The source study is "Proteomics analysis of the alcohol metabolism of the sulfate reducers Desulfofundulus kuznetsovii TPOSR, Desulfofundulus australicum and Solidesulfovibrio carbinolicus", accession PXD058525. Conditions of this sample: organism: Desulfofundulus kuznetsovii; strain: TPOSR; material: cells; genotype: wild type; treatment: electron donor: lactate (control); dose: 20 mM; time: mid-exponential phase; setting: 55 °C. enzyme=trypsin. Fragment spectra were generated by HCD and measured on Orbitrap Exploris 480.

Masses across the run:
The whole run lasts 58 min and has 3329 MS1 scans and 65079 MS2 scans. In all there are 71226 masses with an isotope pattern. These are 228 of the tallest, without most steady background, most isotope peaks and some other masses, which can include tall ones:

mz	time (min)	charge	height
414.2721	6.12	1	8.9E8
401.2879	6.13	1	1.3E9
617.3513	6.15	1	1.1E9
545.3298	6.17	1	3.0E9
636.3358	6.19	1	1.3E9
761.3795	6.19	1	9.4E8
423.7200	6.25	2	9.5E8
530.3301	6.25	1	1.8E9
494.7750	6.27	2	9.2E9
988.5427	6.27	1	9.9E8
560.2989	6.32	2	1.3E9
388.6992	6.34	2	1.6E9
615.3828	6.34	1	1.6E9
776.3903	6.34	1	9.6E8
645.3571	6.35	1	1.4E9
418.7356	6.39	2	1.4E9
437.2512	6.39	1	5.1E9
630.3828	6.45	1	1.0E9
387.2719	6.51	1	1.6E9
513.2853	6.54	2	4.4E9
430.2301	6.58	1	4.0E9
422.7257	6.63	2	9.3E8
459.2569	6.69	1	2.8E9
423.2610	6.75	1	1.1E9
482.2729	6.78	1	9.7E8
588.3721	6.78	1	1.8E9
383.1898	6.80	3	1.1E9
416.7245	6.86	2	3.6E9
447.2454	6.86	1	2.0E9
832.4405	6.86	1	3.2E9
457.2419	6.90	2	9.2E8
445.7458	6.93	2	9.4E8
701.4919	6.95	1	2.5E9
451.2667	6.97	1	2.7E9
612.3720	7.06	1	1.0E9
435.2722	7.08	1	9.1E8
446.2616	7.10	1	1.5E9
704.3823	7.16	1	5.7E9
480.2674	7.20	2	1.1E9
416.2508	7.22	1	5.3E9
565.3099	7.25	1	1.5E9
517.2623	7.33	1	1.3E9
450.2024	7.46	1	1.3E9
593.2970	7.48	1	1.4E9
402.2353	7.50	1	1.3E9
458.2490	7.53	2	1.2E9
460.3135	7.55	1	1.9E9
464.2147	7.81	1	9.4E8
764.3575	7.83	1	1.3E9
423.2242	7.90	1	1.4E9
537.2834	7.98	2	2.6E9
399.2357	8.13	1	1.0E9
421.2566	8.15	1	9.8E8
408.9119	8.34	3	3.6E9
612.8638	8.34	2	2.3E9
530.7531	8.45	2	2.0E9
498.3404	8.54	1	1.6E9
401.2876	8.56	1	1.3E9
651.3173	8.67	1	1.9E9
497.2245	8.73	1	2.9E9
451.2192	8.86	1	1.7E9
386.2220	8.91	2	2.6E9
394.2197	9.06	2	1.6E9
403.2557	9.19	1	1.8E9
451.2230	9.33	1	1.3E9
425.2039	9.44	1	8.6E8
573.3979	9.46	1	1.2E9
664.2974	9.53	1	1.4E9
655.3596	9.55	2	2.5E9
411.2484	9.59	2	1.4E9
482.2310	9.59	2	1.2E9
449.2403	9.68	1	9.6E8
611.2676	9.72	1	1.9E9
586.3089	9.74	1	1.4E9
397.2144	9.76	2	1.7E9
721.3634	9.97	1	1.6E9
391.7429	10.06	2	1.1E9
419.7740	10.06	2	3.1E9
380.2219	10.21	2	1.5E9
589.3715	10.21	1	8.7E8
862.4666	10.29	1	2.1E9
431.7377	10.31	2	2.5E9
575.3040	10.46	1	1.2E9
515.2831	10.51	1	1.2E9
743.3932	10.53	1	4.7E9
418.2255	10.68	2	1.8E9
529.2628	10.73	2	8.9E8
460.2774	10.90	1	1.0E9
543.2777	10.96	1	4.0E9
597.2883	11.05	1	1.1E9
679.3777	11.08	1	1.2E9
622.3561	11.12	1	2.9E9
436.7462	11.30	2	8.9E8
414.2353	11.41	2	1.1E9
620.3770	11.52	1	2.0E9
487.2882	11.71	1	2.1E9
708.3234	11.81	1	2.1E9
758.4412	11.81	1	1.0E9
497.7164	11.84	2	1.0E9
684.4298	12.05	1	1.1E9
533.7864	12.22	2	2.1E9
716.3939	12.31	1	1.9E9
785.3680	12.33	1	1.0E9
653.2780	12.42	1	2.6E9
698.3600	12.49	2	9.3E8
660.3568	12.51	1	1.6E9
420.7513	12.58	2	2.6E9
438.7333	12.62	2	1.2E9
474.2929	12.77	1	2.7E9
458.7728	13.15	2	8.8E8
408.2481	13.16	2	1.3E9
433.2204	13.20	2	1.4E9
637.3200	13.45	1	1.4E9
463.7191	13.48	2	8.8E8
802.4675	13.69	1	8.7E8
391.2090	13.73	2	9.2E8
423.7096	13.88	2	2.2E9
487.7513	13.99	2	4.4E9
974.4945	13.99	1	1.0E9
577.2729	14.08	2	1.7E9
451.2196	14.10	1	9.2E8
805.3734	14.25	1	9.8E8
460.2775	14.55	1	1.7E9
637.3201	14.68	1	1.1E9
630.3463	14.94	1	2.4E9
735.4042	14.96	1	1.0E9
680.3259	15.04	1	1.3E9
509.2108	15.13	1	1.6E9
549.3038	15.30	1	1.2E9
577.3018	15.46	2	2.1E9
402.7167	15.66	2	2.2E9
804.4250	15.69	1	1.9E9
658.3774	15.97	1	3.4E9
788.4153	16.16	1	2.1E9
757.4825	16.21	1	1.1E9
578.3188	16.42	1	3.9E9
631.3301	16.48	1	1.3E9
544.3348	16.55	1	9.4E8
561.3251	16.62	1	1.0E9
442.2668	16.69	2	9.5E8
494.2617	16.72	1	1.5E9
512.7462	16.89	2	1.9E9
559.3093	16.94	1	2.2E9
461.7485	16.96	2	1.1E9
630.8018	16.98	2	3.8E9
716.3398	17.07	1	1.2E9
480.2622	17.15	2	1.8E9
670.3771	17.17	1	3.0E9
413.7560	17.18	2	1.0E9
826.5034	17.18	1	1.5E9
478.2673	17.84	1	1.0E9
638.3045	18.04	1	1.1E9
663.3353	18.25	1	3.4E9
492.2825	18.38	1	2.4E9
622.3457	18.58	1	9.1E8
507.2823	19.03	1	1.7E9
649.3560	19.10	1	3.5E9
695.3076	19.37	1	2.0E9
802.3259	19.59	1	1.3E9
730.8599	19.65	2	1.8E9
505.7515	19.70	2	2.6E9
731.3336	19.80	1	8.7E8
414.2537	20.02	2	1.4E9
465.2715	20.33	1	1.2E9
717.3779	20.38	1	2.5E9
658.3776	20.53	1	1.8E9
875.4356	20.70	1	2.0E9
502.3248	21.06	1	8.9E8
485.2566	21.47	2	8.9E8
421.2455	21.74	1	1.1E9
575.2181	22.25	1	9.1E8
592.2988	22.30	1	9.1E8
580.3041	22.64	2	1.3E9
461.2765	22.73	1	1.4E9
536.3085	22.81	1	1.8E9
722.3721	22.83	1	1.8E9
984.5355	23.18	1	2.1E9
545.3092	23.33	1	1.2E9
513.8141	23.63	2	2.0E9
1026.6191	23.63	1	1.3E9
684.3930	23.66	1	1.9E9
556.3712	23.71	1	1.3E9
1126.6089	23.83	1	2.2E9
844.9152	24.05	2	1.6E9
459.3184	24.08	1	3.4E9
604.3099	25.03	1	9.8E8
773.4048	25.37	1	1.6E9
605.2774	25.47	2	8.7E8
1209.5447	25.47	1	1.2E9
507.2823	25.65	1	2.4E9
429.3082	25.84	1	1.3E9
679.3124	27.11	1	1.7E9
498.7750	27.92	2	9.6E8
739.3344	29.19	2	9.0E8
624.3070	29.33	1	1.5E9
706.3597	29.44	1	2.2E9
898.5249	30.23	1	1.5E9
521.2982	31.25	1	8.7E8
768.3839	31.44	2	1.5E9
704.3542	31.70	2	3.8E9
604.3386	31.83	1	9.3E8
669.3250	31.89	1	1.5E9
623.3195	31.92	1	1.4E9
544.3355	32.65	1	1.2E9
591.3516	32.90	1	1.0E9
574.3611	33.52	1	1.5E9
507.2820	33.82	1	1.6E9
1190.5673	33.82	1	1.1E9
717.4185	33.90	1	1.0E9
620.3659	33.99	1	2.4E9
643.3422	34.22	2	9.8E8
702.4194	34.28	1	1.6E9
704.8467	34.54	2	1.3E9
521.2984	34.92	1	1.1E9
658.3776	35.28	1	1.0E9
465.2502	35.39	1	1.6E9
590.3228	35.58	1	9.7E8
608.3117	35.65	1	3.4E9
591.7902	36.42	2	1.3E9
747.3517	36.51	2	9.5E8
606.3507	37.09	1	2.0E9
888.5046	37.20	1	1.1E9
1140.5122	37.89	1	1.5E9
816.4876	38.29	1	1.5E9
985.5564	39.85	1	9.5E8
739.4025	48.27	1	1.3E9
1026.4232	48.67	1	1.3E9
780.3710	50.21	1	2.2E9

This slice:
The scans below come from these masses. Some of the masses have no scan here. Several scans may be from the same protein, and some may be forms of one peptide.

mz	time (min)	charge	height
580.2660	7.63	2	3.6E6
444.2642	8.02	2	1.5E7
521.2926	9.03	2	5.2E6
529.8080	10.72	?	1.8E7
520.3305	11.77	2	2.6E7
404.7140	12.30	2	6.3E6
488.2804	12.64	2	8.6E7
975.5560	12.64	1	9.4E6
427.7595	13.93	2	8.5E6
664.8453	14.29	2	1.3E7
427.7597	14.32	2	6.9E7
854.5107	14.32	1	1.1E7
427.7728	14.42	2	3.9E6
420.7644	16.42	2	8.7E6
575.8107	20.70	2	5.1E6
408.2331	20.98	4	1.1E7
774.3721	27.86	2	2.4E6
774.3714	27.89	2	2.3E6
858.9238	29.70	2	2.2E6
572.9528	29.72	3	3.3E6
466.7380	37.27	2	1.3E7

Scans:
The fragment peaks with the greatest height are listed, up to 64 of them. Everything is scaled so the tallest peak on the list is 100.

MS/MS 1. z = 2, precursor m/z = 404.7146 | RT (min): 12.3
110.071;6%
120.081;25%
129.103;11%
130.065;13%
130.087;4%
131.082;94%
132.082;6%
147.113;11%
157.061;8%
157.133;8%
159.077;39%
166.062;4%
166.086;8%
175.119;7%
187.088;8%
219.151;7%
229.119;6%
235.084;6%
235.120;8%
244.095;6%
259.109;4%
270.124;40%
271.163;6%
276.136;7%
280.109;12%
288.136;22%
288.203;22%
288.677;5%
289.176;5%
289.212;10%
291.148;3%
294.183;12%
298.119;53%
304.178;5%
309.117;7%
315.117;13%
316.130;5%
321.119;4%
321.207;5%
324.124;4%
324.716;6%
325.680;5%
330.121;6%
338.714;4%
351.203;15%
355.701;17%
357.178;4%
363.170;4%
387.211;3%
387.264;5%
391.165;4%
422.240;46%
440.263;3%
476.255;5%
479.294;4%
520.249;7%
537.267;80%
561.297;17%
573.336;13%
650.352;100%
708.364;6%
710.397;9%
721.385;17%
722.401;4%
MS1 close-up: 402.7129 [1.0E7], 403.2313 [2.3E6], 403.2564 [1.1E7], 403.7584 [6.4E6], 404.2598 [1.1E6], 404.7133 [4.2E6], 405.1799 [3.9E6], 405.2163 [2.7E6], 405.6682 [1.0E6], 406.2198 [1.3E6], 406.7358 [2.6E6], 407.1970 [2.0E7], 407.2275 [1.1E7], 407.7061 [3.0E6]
Annotated peaks: y1 +K at 147.113; y2 +F at 294.183; y3 +G at 351.203; y4 +A at 422.240; y5 +D at 537.267; y6 +I at 650.352; y6^2+ at 325.680; y7 +A at 721.385; b2 +SA at 159.077; y1-H2O at 129.103; y1-NH3 at 130.087; a2 at 131.082; internal-ID at 229.119; internal-DAG at 244.095; internal-AGF at 276.136; internal-IDAG at 357.178; internal-DAGF at 391.165; imm F at 120.081
Plausible peptides:
- SAIDAGFK, 0.98

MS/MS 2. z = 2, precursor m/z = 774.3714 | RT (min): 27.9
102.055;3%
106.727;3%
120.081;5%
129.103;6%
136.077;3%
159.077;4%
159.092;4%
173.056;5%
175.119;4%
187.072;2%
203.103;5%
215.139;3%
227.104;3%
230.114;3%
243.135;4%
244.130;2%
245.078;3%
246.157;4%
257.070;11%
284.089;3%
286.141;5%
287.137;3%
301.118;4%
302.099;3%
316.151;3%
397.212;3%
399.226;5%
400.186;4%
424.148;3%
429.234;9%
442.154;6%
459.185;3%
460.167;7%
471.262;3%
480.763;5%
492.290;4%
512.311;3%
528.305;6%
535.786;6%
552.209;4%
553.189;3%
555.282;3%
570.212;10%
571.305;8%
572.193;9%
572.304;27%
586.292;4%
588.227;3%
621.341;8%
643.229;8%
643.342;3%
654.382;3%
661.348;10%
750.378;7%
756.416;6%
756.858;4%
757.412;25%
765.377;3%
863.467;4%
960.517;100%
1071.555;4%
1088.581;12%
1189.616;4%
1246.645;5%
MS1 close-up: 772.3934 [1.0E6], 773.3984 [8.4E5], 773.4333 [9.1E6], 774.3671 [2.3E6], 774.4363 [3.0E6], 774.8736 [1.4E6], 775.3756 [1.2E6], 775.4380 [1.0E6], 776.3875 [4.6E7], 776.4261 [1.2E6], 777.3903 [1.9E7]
Annotated peaks: y1 +R at 175.119; y2 +A at 246.157; y4 +FV at 492.290; y5 +E at 621.341; y6 +E at 750.378; y7 +L at 863.467; y8 +P at 960.517; y8^2+ at 480.763; y9 +Q at 1088.581; y10 +T at 1189.616; y11 +G at 1246.645; b2 +GD at 173.056; b3 +E at 302.099; b5 +GT at 460.167; b6 +Q at 588.227; y9-NH3 at 1071.555; y9-H2O^2+ at 535.786; b3-H2O at 284.089; b5-H2O at 442.154; b6-H2O at 570.212; internal-GT at 159.077; internal-EG at 187.072; internal-LE-CO at 215.139; internal-TQ at 230.114; internal-LE at 243.135; internal-DE at 245.078; internal-GTQ at 287.137; imm E at 102.055; imm F at 120.081
Plausible peptides:
- GDEGTQPLEEFVAR, 0.99

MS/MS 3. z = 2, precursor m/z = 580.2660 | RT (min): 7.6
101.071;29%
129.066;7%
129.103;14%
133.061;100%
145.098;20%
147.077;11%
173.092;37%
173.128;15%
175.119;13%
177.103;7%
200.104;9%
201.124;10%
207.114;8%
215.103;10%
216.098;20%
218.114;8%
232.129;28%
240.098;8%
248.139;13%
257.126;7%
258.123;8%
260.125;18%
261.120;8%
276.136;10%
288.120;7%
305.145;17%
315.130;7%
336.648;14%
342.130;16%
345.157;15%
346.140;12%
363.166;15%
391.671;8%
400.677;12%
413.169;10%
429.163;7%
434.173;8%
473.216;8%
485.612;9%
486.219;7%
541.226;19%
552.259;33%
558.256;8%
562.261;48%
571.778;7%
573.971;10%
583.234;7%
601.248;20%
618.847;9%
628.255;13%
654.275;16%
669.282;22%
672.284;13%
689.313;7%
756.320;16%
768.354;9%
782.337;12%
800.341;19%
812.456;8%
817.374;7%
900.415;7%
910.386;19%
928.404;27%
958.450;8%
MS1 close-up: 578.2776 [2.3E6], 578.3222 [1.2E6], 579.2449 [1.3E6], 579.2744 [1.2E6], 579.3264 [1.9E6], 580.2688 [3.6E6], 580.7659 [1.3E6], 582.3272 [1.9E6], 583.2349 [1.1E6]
Annotated peaks: y1 +N at 133.061; y2 +V at 232.129; y8 at 900.415; b2 +TA at 173.092; b3 +S at 260.125; b5 +PE at 486.219; b6 +D at 601.248; b7 +A at 672.284; b8 +Q at 800.341; b9 +Q at 928.404; y2-NH3 at 215.103; b6-H2O at 583.234; b7-H2O at 654.275; b8-H2O at 782.337; b9-H2O at 910.386; a2 at 145.098; internal-DAQ at 315.130; internal-PED at 342.130; internal-PEDA at 413.169; internal-SPED at 429.163; internal-PEDAQ at 541.226; internal-PEDAQQ at 669.282; imm Q at 101.071
Plausible peptides:
- TASPEDAQQVN, 0.99

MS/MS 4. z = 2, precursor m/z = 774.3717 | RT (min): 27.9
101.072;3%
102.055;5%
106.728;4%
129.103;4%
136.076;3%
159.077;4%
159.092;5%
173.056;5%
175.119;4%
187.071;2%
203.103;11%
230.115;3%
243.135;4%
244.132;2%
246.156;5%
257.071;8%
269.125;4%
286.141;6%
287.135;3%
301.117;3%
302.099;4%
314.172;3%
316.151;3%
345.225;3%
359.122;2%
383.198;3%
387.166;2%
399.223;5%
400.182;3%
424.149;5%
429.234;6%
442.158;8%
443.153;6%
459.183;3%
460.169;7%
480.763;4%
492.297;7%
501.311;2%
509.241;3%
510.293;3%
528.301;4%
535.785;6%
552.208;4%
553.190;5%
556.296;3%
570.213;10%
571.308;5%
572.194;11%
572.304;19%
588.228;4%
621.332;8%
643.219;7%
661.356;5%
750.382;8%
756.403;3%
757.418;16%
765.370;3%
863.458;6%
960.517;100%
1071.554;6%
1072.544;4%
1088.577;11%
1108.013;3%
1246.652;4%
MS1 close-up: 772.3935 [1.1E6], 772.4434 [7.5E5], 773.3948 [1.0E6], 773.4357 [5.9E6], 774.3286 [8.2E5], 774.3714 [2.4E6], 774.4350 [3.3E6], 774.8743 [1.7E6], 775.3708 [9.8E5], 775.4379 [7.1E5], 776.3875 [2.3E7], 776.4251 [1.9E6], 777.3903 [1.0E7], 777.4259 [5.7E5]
The same precursor as scan 2 and at about the same time. Shared peaks include scan 2's y4, y5, y6, y7, y8, y8^2+, y9 and y11.
Annotated peaks: y1 +R at 175.119; y2 +A at 246.156; y3 +V at 345.225; y4 +F at 492.297; y5 +E at 621.332; y6 +E at 750.382; y7 +L at 863.458; y8 +P at 960.517; y8^2+ at 480.763; y9 +Q at 1088.577; y11 +GT at 1246.652; b2 +GD at 173.056; b3 +E at 302.099; b4 +G at 359.122; b5 +T at 460.169; b6 +Q at 588.228; y9-NH3 at 1071.554; y9-H2O^2+ at 535.785; b5-H2O at 442.158; b6-H2O at 570.213; precursor-H2O^2+ at 765.370; internal-GT at 159.077; internal-EG at 187.071; internal-TQ at 230.115; internal-LE at 243.135; internal-GTQ-H2O at 269.125; internal-GTQ at 287.135; imm Q at 101.072; imm E at 102.055
Plausible peptides:
- GDEGTQPLEEFVAR, 0.99

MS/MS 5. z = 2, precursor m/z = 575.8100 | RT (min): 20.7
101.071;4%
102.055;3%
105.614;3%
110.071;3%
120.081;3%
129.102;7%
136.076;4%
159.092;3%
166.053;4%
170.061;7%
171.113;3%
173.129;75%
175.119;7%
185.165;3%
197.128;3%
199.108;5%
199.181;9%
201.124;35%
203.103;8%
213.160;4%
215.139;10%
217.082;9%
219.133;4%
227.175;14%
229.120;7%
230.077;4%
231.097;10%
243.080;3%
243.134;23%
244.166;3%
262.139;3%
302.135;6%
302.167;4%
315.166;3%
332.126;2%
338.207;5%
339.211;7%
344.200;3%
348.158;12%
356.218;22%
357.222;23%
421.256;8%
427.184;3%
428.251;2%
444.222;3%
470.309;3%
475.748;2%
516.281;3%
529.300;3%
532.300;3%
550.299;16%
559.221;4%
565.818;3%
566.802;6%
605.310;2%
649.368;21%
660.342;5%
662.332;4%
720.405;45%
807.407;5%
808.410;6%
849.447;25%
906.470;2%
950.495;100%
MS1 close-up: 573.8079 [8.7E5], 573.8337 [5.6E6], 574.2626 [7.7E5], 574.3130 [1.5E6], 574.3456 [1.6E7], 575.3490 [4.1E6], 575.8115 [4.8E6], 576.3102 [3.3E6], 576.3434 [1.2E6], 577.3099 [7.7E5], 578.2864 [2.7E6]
Annotated peaks: y1 +R at 175.119; y3 +FV at 421.256; y4 +E at 550.299; y5 +V at 649.368; y6 +A at 720.405; y7 +E at 849.447; y8 +T at 950.495; y8^2+ at 475.748; b2 +TV at 201.124; b3 +T at 302.167; y9-H2O^2+ at 516.281; a2 at 173.129; precursor-H2O^2+ at 566.802; internal-AV at 171.113; internal-TE-CO at 203.103; internal-VE at 229.120; internal-TE at 231.097; internal-TEA at 302.135; imm E at 102.055; imm F at 120.081
Plausible peptides:
- TVTEAVEFVR, 0.99

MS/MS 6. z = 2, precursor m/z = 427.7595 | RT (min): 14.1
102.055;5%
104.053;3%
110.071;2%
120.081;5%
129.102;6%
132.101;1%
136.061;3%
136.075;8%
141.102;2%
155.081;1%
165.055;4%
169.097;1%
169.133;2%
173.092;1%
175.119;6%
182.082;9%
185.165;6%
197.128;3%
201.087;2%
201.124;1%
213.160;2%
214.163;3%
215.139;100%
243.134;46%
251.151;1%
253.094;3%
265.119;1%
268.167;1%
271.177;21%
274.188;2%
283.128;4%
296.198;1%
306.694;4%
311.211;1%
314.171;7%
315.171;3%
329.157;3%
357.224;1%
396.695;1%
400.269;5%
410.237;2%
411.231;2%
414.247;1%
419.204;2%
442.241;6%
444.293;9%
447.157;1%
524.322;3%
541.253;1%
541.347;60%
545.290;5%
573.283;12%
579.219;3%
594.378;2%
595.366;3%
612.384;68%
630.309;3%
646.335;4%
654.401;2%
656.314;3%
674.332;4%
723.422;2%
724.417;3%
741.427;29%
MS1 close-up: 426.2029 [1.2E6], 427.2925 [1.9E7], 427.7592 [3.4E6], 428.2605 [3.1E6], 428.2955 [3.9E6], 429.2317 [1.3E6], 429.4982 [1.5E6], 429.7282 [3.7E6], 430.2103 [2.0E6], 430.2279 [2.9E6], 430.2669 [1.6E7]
Annotated peaks: y1 +R at 175.119; y2 +V at 274.188; y4 +GL at 444.293; y5 +P at 541.347; y5^2+ at 271.177; y6 +A at 612.384; y6^2+ at 306.694; y7 +E at 741.427; b2 +IE at 243.134; b3 +A at 314.171; y5-NH3 at 524.322; y7-H2O at 723.422; a2 at 215.139; internal-AP-CO at 141.102; internal-PG at 155.081; internal-AP at 169.097; internal-EA-CO at 173.092; internal-LV-CO at 185.165; internal-EA at 201.087; internal-LV at 213.160; internal-PGL at 268.167; imm E at 102.055
Plausible peptides:
- IEAPGLVR, 0.90

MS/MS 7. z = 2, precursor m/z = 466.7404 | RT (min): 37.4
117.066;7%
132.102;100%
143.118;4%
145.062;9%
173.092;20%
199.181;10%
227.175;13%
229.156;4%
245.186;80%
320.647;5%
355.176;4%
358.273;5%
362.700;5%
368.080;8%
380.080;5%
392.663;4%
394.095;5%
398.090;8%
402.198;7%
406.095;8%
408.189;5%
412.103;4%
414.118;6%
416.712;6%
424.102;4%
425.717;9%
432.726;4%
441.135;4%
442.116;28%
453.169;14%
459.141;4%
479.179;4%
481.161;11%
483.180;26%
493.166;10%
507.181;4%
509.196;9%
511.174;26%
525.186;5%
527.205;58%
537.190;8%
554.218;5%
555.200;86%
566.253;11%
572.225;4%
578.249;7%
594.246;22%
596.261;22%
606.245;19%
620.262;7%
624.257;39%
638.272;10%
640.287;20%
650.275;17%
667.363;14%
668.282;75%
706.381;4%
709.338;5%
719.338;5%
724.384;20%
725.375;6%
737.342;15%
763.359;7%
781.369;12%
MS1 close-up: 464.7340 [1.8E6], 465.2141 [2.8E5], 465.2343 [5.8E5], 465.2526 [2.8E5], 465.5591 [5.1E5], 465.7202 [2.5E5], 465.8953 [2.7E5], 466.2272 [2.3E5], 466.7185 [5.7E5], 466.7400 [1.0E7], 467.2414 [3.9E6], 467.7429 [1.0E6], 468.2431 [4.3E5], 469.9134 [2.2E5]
Annotated peaks: no assignments
Plausible peptides: unidentified

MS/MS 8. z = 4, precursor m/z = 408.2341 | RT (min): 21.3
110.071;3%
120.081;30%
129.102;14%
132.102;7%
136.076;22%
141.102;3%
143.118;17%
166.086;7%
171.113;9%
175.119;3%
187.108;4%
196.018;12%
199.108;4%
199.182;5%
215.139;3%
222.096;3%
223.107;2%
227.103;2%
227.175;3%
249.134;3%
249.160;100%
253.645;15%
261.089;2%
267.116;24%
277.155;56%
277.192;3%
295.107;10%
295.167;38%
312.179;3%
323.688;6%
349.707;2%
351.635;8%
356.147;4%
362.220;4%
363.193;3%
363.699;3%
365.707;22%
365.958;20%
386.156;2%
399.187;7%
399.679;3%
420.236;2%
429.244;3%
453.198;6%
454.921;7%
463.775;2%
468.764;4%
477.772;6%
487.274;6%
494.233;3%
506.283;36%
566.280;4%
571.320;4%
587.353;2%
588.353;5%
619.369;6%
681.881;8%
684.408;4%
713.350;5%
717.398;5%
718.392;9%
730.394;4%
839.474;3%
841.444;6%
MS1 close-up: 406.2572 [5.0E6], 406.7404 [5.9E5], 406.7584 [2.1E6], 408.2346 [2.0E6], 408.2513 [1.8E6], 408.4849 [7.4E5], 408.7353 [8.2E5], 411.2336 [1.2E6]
Annotated peaks: y1 +R at 175.119; y2 +H at 312.179; y4 +PP at 506.283; y4^2+ at 253.645; y5 +L at 619.369; y11^2+ at 681.881; y11^3+ at 454.921; y12^3+ +P at 487.274; y12^4+ at 365.707; b2 +VA at 171.113; a2 at 143.118; internal-PEE at 356.147; internal-PPEE at 453.198; internal-PPEEI at 566.280; internal-PPEEIF at 713.350; imm H at 110.071; imm F at 120.081; y12^4+ M+1 at 365.958
Plausible peptides:
- VAPPEEIFKLPPHR, 0.75
- something unlisted, 0.25

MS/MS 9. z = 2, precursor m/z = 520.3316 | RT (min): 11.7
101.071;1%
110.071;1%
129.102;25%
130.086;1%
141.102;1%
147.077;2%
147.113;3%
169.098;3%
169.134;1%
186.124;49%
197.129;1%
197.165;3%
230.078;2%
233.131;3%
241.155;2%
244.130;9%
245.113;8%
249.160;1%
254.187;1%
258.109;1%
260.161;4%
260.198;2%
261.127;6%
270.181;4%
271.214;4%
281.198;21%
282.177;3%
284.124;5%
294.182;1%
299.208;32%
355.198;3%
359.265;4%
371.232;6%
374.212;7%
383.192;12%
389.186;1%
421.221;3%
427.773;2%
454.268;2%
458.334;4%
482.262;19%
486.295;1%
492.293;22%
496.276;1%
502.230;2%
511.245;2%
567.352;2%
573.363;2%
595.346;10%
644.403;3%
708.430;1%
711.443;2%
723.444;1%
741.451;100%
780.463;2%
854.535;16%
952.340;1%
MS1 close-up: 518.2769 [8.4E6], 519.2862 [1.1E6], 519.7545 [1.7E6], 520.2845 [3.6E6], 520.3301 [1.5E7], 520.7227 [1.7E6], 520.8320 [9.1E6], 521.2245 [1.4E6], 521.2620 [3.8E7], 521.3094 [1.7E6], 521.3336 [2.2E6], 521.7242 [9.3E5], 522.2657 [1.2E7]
Annotated peaks: y1 +K at 147.113; y2 +I at 260.198; y3 +V at 359.265; y4 +V at 458.334; y5 +D at 573.363; y6 +A at 644.403; y7 +P at 741.451; y7^2+ at 371.232; y8 +I at 854.535; y8^2+ at 427.773; b2 +GK at 186.124; b3 +I at 299.208; b8 at 780.463; y1-H2O at 129.102; y1-NH3 at 130.086; y7-H2O at 723.444; b2-NH3 at 169.098; b3-H2O at 281.198; a3 at 271.214; internal-PAD at 284.124; internal-PADV at 383.192; internal-PADVV at 482.262; internal-PADVVI at 595.346
Plausible peptides:
- GKIPADVVIK, 0.99

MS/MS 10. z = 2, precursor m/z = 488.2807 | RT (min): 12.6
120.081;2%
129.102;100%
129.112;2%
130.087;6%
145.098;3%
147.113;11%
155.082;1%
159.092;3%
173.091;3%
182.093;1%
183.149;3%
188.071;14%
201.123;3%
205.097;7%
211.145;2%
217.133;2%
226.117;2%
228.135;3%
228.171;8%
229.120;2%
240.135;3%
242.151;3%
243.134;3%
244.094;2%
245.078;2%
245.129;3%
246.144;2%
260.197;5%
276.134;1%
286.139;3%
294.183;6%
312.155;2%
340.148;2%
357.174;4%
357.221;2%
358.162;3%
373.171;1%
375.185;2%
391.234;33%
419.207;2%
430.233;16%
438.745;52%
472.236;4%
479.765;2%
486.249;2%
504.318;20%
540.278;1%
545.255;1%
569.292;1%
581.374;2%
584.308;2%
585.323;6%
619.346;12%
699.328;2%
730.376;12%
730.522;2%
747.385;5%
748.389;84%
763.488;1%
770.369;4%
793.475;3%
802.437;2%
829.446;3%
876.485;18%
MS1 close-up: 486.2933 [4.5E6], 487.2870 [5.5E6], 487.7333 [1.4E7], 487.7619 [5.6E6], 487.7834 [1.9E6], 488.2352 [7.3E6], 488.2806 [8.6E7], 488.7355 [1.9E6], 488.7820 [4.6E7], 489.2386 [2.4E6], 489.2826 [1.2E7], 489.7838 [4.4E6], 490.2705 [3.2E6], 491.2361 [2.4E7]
Annotated peaks: y1 +K at 147.113; y2 +F at 294.183; y3 +P at 391.234; y4 +L at 504.318; y5 +D at 619.346; y6 +E at 748.389; y7 +K at 876.485; y7^2+ at 438.745; b2 +VK at 228.171; b4 +ED at 472.236; b5 +L at 585.323; b7 +PF at 829.446; y1-H2O at 129.102; y1-NH3 at 130.087; y6-H2O at 730.376; y7-NH3^2+ at 430.233; b2-NH3 at 211.145; precursor-NH3^2+ at 479.765; internal-DL-CO at 201.123; internal-PF-CO at 217.133; internal-DL at 229.120; internal-ED at 245.078; internal-PF at 245.129; internal-EDL-H2O at 340.148; internal-EDL at 358.162; internal-KED at 373.171; imm F at 120.081
Plausible peptides:
- VKEDLPFK, 0.99

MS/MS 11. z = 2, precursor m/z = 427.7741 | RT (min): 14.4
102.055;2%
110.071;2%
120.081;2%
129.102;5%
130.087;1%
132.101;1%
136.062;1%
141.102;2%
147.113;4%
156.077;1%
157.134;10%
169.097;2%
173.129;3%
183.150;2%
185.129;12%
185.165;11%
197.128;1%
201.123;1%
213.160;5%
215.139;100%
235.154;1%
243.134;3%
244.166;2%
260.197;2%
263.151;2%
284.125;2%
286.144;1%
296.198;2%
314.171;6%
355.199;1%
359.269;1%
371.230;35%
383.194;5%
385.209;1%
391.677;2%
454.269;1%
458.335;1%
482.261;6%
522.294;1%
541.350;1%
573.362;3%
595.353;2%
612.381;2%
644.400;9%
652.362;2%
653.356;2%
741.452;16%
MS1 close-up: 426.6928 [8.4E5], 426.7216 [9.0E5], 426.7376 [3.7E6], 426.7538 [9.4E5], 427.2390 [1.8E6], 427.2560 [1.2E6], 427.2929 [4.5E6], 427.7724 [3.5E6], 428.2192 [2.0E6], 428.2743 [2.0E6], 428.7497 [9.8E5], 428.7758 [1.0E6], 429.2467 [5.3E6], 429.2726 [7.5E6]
Relative to scan 9, the neutral mass is about 185.12 Da lighter. Recurring here: scan 9's y1, y2, y3, y4, y5, y6, y7 and y7^2+. Moved by the same mass: that scan's b8 to 595.353 (b6 here).
Annotated peaks: y1 +K at 147.113; y2 +I at 260.197; y3 +V at 359.269; y4 +V at 458.335; y5 +D at 573.362; y6 +A at 644.400; y7 +P at 741.452; y7^2+ at 371.230; b6 at 595.353; y1-H2O at 129.102; y1-NH3 at 130.087; a2 at 183.150; internal-PAD at 284.125; internal-DVV at 314.171; internal-PADV at 383.194; internal-ADVV at 385.209; internal-PADVV at 482.261
Plausible peptides:
- IPADVVIK, 0.99

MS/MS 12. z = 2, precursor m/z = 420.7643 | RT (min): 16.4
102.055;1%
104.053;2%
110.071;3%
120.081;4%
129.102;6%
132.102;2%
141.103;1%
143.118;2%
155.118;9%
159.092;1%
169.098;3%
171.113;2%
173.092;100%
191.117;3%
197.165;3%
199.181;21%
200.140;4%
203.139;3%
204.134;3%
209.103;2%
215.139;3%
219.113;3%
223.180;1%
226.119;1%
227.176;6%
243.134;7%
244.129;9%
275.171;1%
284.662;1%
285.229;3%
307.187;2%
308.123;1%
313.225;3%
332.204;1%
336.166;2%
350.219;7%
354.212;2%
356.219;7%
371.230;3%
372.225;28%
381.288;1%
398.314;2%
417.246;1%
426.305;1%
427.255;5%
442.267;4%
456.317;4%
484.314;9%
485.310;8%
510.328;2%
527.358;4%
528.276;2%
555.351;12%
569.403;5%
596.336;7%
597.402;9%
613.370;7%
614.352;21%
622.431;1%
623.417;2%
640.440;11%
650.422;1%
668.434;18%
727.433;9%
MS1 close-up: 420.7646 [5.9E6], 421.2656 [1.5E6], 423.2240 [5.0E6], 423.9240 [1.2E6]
Annotated peaks: y2 +QK at 275.171; y3 +P at 372.225; y4 +L at 485.310; y6 +EI at 727.433; b2 +LE at 243.134; b3 +I at 356.219; y1-H2O at 129.102; y3-H2O at 354.212; a2 at 215.139; imm E at 102.055
Plausible peptides:
- LEILPQK, 0.65
- something unlisted, 0.35

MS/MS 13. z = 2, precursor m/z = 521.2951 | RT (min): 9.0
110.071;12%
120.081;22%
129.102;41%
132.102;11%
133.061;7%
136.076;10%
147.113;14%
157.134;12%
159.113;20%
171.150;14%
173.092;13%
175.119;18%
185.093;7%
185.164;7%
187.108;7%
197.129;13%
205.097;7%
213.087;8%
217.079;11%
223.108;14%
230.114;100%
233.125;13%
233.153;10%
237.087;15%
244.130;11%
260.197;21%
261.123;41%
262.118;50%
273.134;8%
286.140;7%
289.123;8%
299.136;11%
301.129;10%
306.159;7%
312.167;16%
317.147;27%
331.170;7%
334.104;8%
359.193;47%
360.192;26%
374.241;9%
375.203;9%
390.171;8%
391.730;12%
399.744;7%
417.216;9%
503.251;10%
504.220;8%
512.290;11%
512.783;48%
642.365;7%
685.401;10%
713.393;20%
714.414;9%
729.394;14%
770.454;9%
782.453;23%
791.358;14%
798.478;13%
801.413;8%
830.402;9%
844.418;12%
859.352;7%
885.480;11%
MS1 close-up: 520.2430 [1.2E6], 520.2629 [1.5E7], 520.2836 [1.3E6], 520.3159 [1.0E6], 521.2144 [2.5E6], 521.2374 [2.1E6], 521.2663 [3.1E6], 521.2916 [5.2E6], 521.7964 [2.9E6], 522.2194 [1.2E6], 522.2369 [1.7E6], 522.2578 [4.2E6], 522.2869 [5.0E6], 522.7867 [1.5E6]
Annotated peaks: y1 +R at 175.119; y8 at 770.454; y9 +D at 885.480; b6 at 642.365; b7 +A at 713.393; y3-NH3 at 312.167; a7 at 685.401; precursor-H2O^2+ at 512.290; precursor-NH3^2+ at 512.783
Plausible peptides:
- RDLGSIAPGR, 0.80
- something unlisted, 0.20

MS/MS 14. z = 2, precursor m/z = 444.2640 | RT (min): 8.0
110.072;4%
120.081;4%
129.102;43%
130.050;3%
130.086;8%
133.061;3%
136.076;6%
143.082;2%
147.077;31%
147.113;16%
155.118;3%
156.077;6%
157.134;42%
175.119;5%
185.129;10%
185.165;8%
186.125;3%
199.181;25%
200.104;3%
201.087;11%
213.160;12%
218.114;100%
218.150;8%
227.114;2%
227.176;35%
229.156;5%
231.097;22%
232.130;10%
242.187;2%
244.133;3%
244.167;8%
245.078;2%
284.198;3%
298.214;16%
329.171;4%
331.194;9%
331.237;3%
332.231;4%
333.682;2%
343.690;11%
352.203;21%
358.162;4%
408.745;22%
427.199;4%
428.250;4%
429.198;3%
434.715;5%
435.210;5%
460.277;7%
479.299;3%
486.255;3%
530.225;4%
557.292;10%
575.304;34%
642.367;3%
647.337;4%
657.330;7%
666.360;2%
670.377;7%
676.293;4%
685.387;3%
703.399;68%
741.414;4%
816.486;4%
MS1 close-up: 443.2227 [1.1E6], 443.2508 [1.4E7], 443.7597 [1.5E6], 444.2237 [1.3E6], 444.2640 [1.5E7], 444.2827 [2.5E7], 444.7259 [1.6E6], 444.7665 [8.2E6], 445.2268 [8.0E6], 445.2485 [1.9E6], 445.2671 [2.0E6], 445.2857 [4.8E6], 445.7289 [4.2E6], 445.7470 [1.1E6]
Annotated peaks: y1 +K at 147.113; y2 +A at 218.150; y3 +L at 331.237; y4 +E at 460.277; y5 +D at 575.304; y6 +K at 703.399; y6^2+ at 352.203; y7 +L at 816.486; y7^2+ at 408.745; b2 +AL at 185.129; b4 +KD at 428.250; b5 +E at 557.292; b6 +L at 670.377; b7 +A at 741.414; y1-H2O at 129.102; y1-NH3 at 130.086; y6-H2O at 685.387; y6-NH3^2+ at 343.690; a2 at 157.134; internal-DEL at 358.162; internal-DELA at 429.198; internal-LKDE at 486.255
Plausible peptides:
- ALKDELAK, 0.98

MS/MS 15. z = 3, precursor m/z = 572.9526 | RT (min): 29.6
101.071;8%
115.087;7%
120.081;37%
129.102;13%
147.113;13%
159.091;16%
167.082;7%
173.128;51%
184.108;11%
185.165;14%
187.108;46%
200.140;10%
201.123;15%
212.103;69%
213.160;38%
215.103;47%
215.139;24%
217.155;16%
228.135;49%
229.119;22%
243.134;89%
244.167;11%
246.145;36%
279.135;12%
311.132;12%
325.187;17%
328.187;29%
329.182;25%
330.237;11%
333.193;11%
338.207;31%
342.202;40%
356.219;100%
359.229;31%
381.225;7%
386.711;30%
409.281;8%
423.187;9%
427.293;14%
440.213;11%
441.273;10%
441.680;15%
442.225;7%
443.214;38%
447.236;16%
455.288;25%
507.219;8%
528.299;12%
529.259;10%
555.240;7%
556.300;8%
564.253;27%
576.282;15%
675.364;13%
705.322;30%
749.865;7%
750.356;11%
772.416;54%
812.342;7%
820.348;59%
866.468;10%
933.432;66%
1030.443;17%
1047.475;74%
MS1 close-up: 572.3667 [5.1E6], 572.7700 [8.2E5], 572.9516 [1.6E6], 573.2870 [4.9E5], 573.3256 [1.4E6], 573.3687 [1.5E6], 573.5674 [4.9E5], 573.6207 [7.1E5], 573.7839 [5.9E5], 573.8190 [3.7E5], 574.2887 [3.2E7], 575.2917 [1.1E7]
Annotated peaks: y1 +K at 147.113; y2 +P at 244.167; y3 +H at 381.225; y4 +F at 528.299; y5 +F at 675.364; y6 +P at 772.416; y6^2+ at 386.711; b2 +SI at 201.123; b3 +Q at 329.182; y1-H2O at 129.102; y13-H2O^2+ at 749.865; y13-NH3^2+ at 750.356; b4-H2O at 440.213; a2 at 173.128; imm Q at 101.071; imm F at 120.081
Plausible peptides:
- SIQEEGPGFPFFHPK, 0.99

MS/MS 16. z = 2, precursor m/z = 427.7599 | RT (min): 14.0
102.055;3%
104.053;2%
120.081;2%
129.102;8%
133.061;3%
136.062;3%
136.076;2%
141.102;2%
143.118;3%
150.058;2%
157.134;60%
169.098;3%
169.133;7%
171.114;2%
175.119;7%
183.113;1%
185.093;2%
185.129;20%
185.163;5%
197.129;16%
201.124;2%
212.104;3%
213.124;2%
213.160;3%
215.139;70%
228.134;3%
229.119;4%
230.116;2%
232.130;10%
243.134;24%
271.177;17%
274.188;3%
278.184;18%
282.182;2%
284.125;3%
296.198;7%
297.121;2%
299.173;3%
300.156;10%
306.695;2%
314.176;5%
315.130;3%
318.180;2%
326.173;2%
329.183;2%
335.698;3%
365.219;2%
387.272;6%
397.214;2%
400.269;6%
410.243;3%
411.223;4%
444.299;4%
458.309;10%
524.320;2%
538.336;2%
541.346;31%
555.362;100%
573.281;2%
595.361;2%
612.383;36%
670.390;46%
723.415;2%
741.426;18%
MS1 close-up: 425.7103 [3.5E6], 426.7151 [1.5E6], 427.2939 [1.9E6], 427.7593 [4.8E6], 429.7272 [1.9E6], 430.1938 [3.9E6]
Same precursor as scan 6 and at about the same time. Shared peaks include that scan's b2, y1, y2, y5, y5^2+, y6, y6^2+ and y7.
Annotated peaks: y1 +R at 175.119; y2 +V at 274.188; y3 +L at 387.272; y5 +PG at 541.346; y5^2+ at 271.177; y6 +A at 612.383; y6^2+ at 306.695; y7 +E at 741.426; b2 +IE at 243.134; b4 +AP at 411.223; y5-NH3 at 524.320; y6-NH3 at 595.361; y7-H2O at 723.415; a2 at 215.139; imm E at 102.055
Plausible peptides:
- IEAPGLVR, 0.95

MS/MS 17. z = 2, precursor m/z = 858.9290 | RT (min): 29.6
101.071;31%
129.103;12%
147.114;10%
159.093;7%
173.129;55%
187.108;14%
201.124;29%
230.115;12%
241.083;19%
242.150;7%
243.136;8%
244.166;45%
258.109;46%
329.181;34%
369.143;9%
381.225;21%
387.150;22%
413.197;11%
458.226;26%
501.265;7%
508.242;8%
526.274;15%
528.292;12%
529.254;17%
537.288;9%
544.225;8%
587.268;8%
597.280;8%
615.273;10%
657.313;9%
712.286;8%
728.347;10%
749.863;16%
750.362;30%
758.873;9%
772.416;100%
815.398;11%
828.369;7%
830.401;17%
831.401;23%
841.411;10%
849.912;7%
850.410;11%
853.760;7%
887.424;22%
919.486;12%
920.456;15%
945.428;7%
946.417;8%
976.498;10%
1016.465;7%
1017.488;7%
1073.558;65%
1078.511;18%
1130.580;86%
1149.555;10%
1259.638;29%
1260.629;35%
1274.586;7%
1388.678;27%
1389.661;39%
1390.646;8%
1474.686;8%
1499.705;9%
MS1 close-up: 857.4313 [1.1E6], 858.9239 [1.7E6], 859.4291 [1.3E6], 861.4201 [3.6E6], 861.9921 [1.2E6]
The same neutral mass as scan 15, in a different charge state and at about the same time. The peaks in common include that scan's b2, b3, y1, y2, y3, y4 and y6.
Annotated peaks: y1 +K at 147.114; y2 +P at 244.166; y3 +H at 381.225; y4 +F at 528.292; y6 +PF at 772.416; y7 +F at 919.486; y8 +G at 976.498; y9 +P at 1073.558; y9^2+ at 537.288; y10 +G at 1130.580; y11 +E at 1259.638; y12 +E at 1388.678; y13^2+ +Q at 758.873; y14^2+ +I at 815.398; b2 +SI at 201.124; b3 +Q at 329.181; b4 +E at 458.226; b5 +E at 587.268; b9 at 945.428; y1-H2O at 129.103; y13-NH3 at 1499.705; y13-H2O^2+ at 749.863; y13-NH3^2+ at 750.362; b13-H2O^2+ at 728.347; a2 at 173.129; precursor-H2O^2+ at 849.912; precursor-NH3^2+ at 850.410; internal-QE-CO at 230.115; internal-IQ at 242.150; internal-QE at 258.109; internal-QEE-H2O at 369.143; internal-QEE at 387.150; internal-PFFH at 529.254; imm Q at 101.071
Plausible peptides:
- SIQEEGPGFPFFHPK, 0.99

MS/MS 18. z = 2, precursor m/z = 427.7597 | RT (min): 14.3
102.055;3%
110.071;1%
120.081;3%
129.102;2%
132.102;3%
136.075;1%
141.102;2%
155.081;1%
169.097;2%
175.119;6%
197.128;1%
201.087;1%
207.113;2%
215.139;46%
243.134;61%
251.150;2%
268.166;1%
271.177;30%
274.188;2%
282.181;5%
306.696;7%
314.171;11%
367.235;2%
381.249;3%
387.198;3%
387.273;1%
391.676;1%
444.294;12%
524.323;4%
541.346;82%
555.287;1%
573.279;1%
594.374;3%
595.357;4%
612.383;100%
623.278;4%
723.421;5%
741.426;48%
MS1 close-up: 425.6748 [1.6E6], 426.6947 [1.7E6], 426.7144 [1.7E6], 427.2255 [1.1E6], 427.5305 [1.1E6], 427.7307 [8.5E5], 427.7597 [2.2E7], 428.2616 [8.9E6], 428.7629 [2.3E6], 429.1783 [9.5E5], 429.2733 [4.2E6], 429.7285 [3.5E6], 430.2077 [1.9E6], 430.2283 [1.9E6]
The same precursor as scan 6 and at about the same time. Recurring here: that scan's y1, y2, y4, y5, y5^2+, y6, y6^2+ and y7.
Annotated peaks: y1 +R at 175.119; y2 +V at 274.188; y3 +L at 387.273; y4 +G at 444.294; y5 +P at 541.346; y5^2+ at 271.177; y6 +A at 612.383; y6^2+ at 306.696; y7 +E at 741.426; b2 +IE at 243.134; b3 +A at 314.171; y5-NH3 at 524.323; y6-NH3 at 595.357; y7-H2O at 723.421; a2 at 215.139; internal-AP-CO at 141.102; internal-PG at 155.081; internal-AP at 169.097; internal-EA at 201.087; internal-PGL at 268.166; internal-PGLV at 367.235; imm E at 102.055
Plausible peptides:
- IEAPGLVR, 0.99

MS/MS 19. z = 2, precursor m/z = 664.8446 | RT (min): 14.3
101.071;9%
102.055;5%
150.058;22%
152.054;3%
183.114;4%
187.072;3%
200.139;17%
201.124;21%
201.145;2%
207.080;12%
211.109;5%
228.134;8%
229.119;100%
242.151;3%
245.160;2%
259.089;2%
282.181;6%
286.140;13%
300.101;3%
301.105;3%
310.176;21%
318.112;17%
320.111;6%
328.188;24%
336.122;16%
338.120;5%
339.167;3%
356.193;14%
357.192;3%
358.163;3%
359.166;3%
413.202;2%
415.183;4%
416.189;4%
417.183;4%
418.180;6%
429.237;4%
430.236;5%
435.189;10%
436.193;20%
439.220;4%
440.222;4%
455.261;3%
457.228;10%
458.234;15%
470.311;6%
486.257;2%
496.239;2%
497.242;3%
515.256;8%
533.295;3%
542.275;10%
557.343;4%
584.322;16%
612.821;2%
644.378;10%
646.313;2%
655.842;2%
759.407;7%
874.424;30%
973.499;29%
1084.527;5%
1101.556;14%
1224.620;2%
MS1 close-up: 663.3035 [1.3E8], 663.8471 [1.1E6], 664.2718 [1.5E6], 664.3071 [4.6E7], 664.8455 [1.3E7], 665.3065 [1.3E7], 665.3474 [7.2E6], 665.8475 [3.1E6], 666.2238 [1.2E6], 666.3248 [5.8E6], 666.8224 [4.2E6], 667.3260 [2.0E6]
Annotated peaks: y4 at 470.311; y5 +S at 557.343; y6 +S at 644.378; y7 +D at 759.407; y8 +D at 874.424; y9 +V at 973.499; y10 +Q at 1101.556; b2 +NL at 228.134; b3 +Q at 356.193; b4 +V at 455.261; y10-NH3 at 1084.527; y10-H2O^2+ at 542.275; b2-NH3 at 211.109; b3-NH3 at 339.167; a2 at 200.139; precursor-H2O^2+ at 655.842; imm Q at 101.071; a2 M+1 at 201.145
Plausible peptides:
- NLQVDDSSPVVR, 0.99

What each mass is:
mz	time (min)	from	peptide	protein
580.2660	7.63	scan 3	TASPEDAQQVN	tpiA
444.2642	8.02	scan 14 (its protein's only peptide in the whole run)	ALKDELAK	Uncharacterized conserved protein YlxW, UPF0749 family (A0A1M6CE27) (rests on one peptide)
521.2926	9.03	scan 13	RDLGSIAPGR (uncertain)	ade, if the peptide is right
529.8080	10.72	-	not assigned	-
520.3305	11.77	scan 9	GKIPADVVIK	ade
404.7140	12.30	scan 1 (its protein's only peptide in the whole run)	SAIDAGFK	secD (rests on one peptide)
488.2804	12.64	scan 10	VKEDLPFK	thrS
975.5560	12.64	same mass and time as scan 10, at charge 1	VKEDLPFK	thrS
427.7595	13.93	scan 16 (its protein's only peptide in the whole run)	IEAPGLVR	rpmF (rests on one peptide)
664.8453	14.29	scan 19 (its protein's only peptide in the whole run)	NLQVDDSSPVVR	Ferredoxin (A0A1M6G4D0) (rests on one peptide)
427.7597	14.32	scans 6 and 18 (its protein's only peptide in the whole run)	IEAPGLVR	rpmF (rests on one peptide)
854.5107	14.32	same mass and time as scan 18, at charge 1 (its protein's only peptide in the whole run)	IEAPGLVR	rpmF (rests on one peptide)
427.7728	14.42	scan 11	IPADVVIK	ade
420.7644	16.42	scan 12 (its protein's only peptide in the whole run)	LEILPQK (uncertain)	histidine kinase (A0A6N7ISL0), if the peptide is right (rests on one peptide)
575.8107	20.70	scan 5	TVTEAVEFVR	tpiA
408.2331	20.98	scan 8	VAPPEEIFKLPPHR (uncertain)	Putative pyruvate, phosphate dikinase regulatory protein (A0A1M4UZC7), if the peptide is right
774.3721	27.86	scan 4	GDEGTQPLEEFVAR	thrS
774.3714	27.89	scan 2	GDEGTQPLEEFVAR	thrS
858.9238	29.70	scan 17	SIQEEGPGFPFFHPK	thrS
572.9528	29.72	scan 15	SIQEEGPGFPFFHPK	thrS
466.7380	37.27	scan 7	not assigned	-

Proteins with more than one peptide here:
- Scans 2, 4, 10, 15 and 17: 3 peptides of Threonine--tRNA ligase (thrS, A0A1M6F7E6, Desulfofundulus thermosubterraneus). These scans cover residues 128-135, 254-268 and 612-625 of its 636 residues.
- Scans 3 and 5: 2 peptides of Triosephosphate isomerase (tpiA, A0A1M6C4Q7, Desulfofundulus thermosubterraneus). These scans cover residues 15-24 and 177-187 of its 253 residues.
- Scans 9 and 11: 2 peptides of Adenine deaminase (ade, A0A1M6IH43, Desulfofundulus thermosubterraneus). These scans cover residues 23-32 of its 601 residues. Scan 13 may belong here too.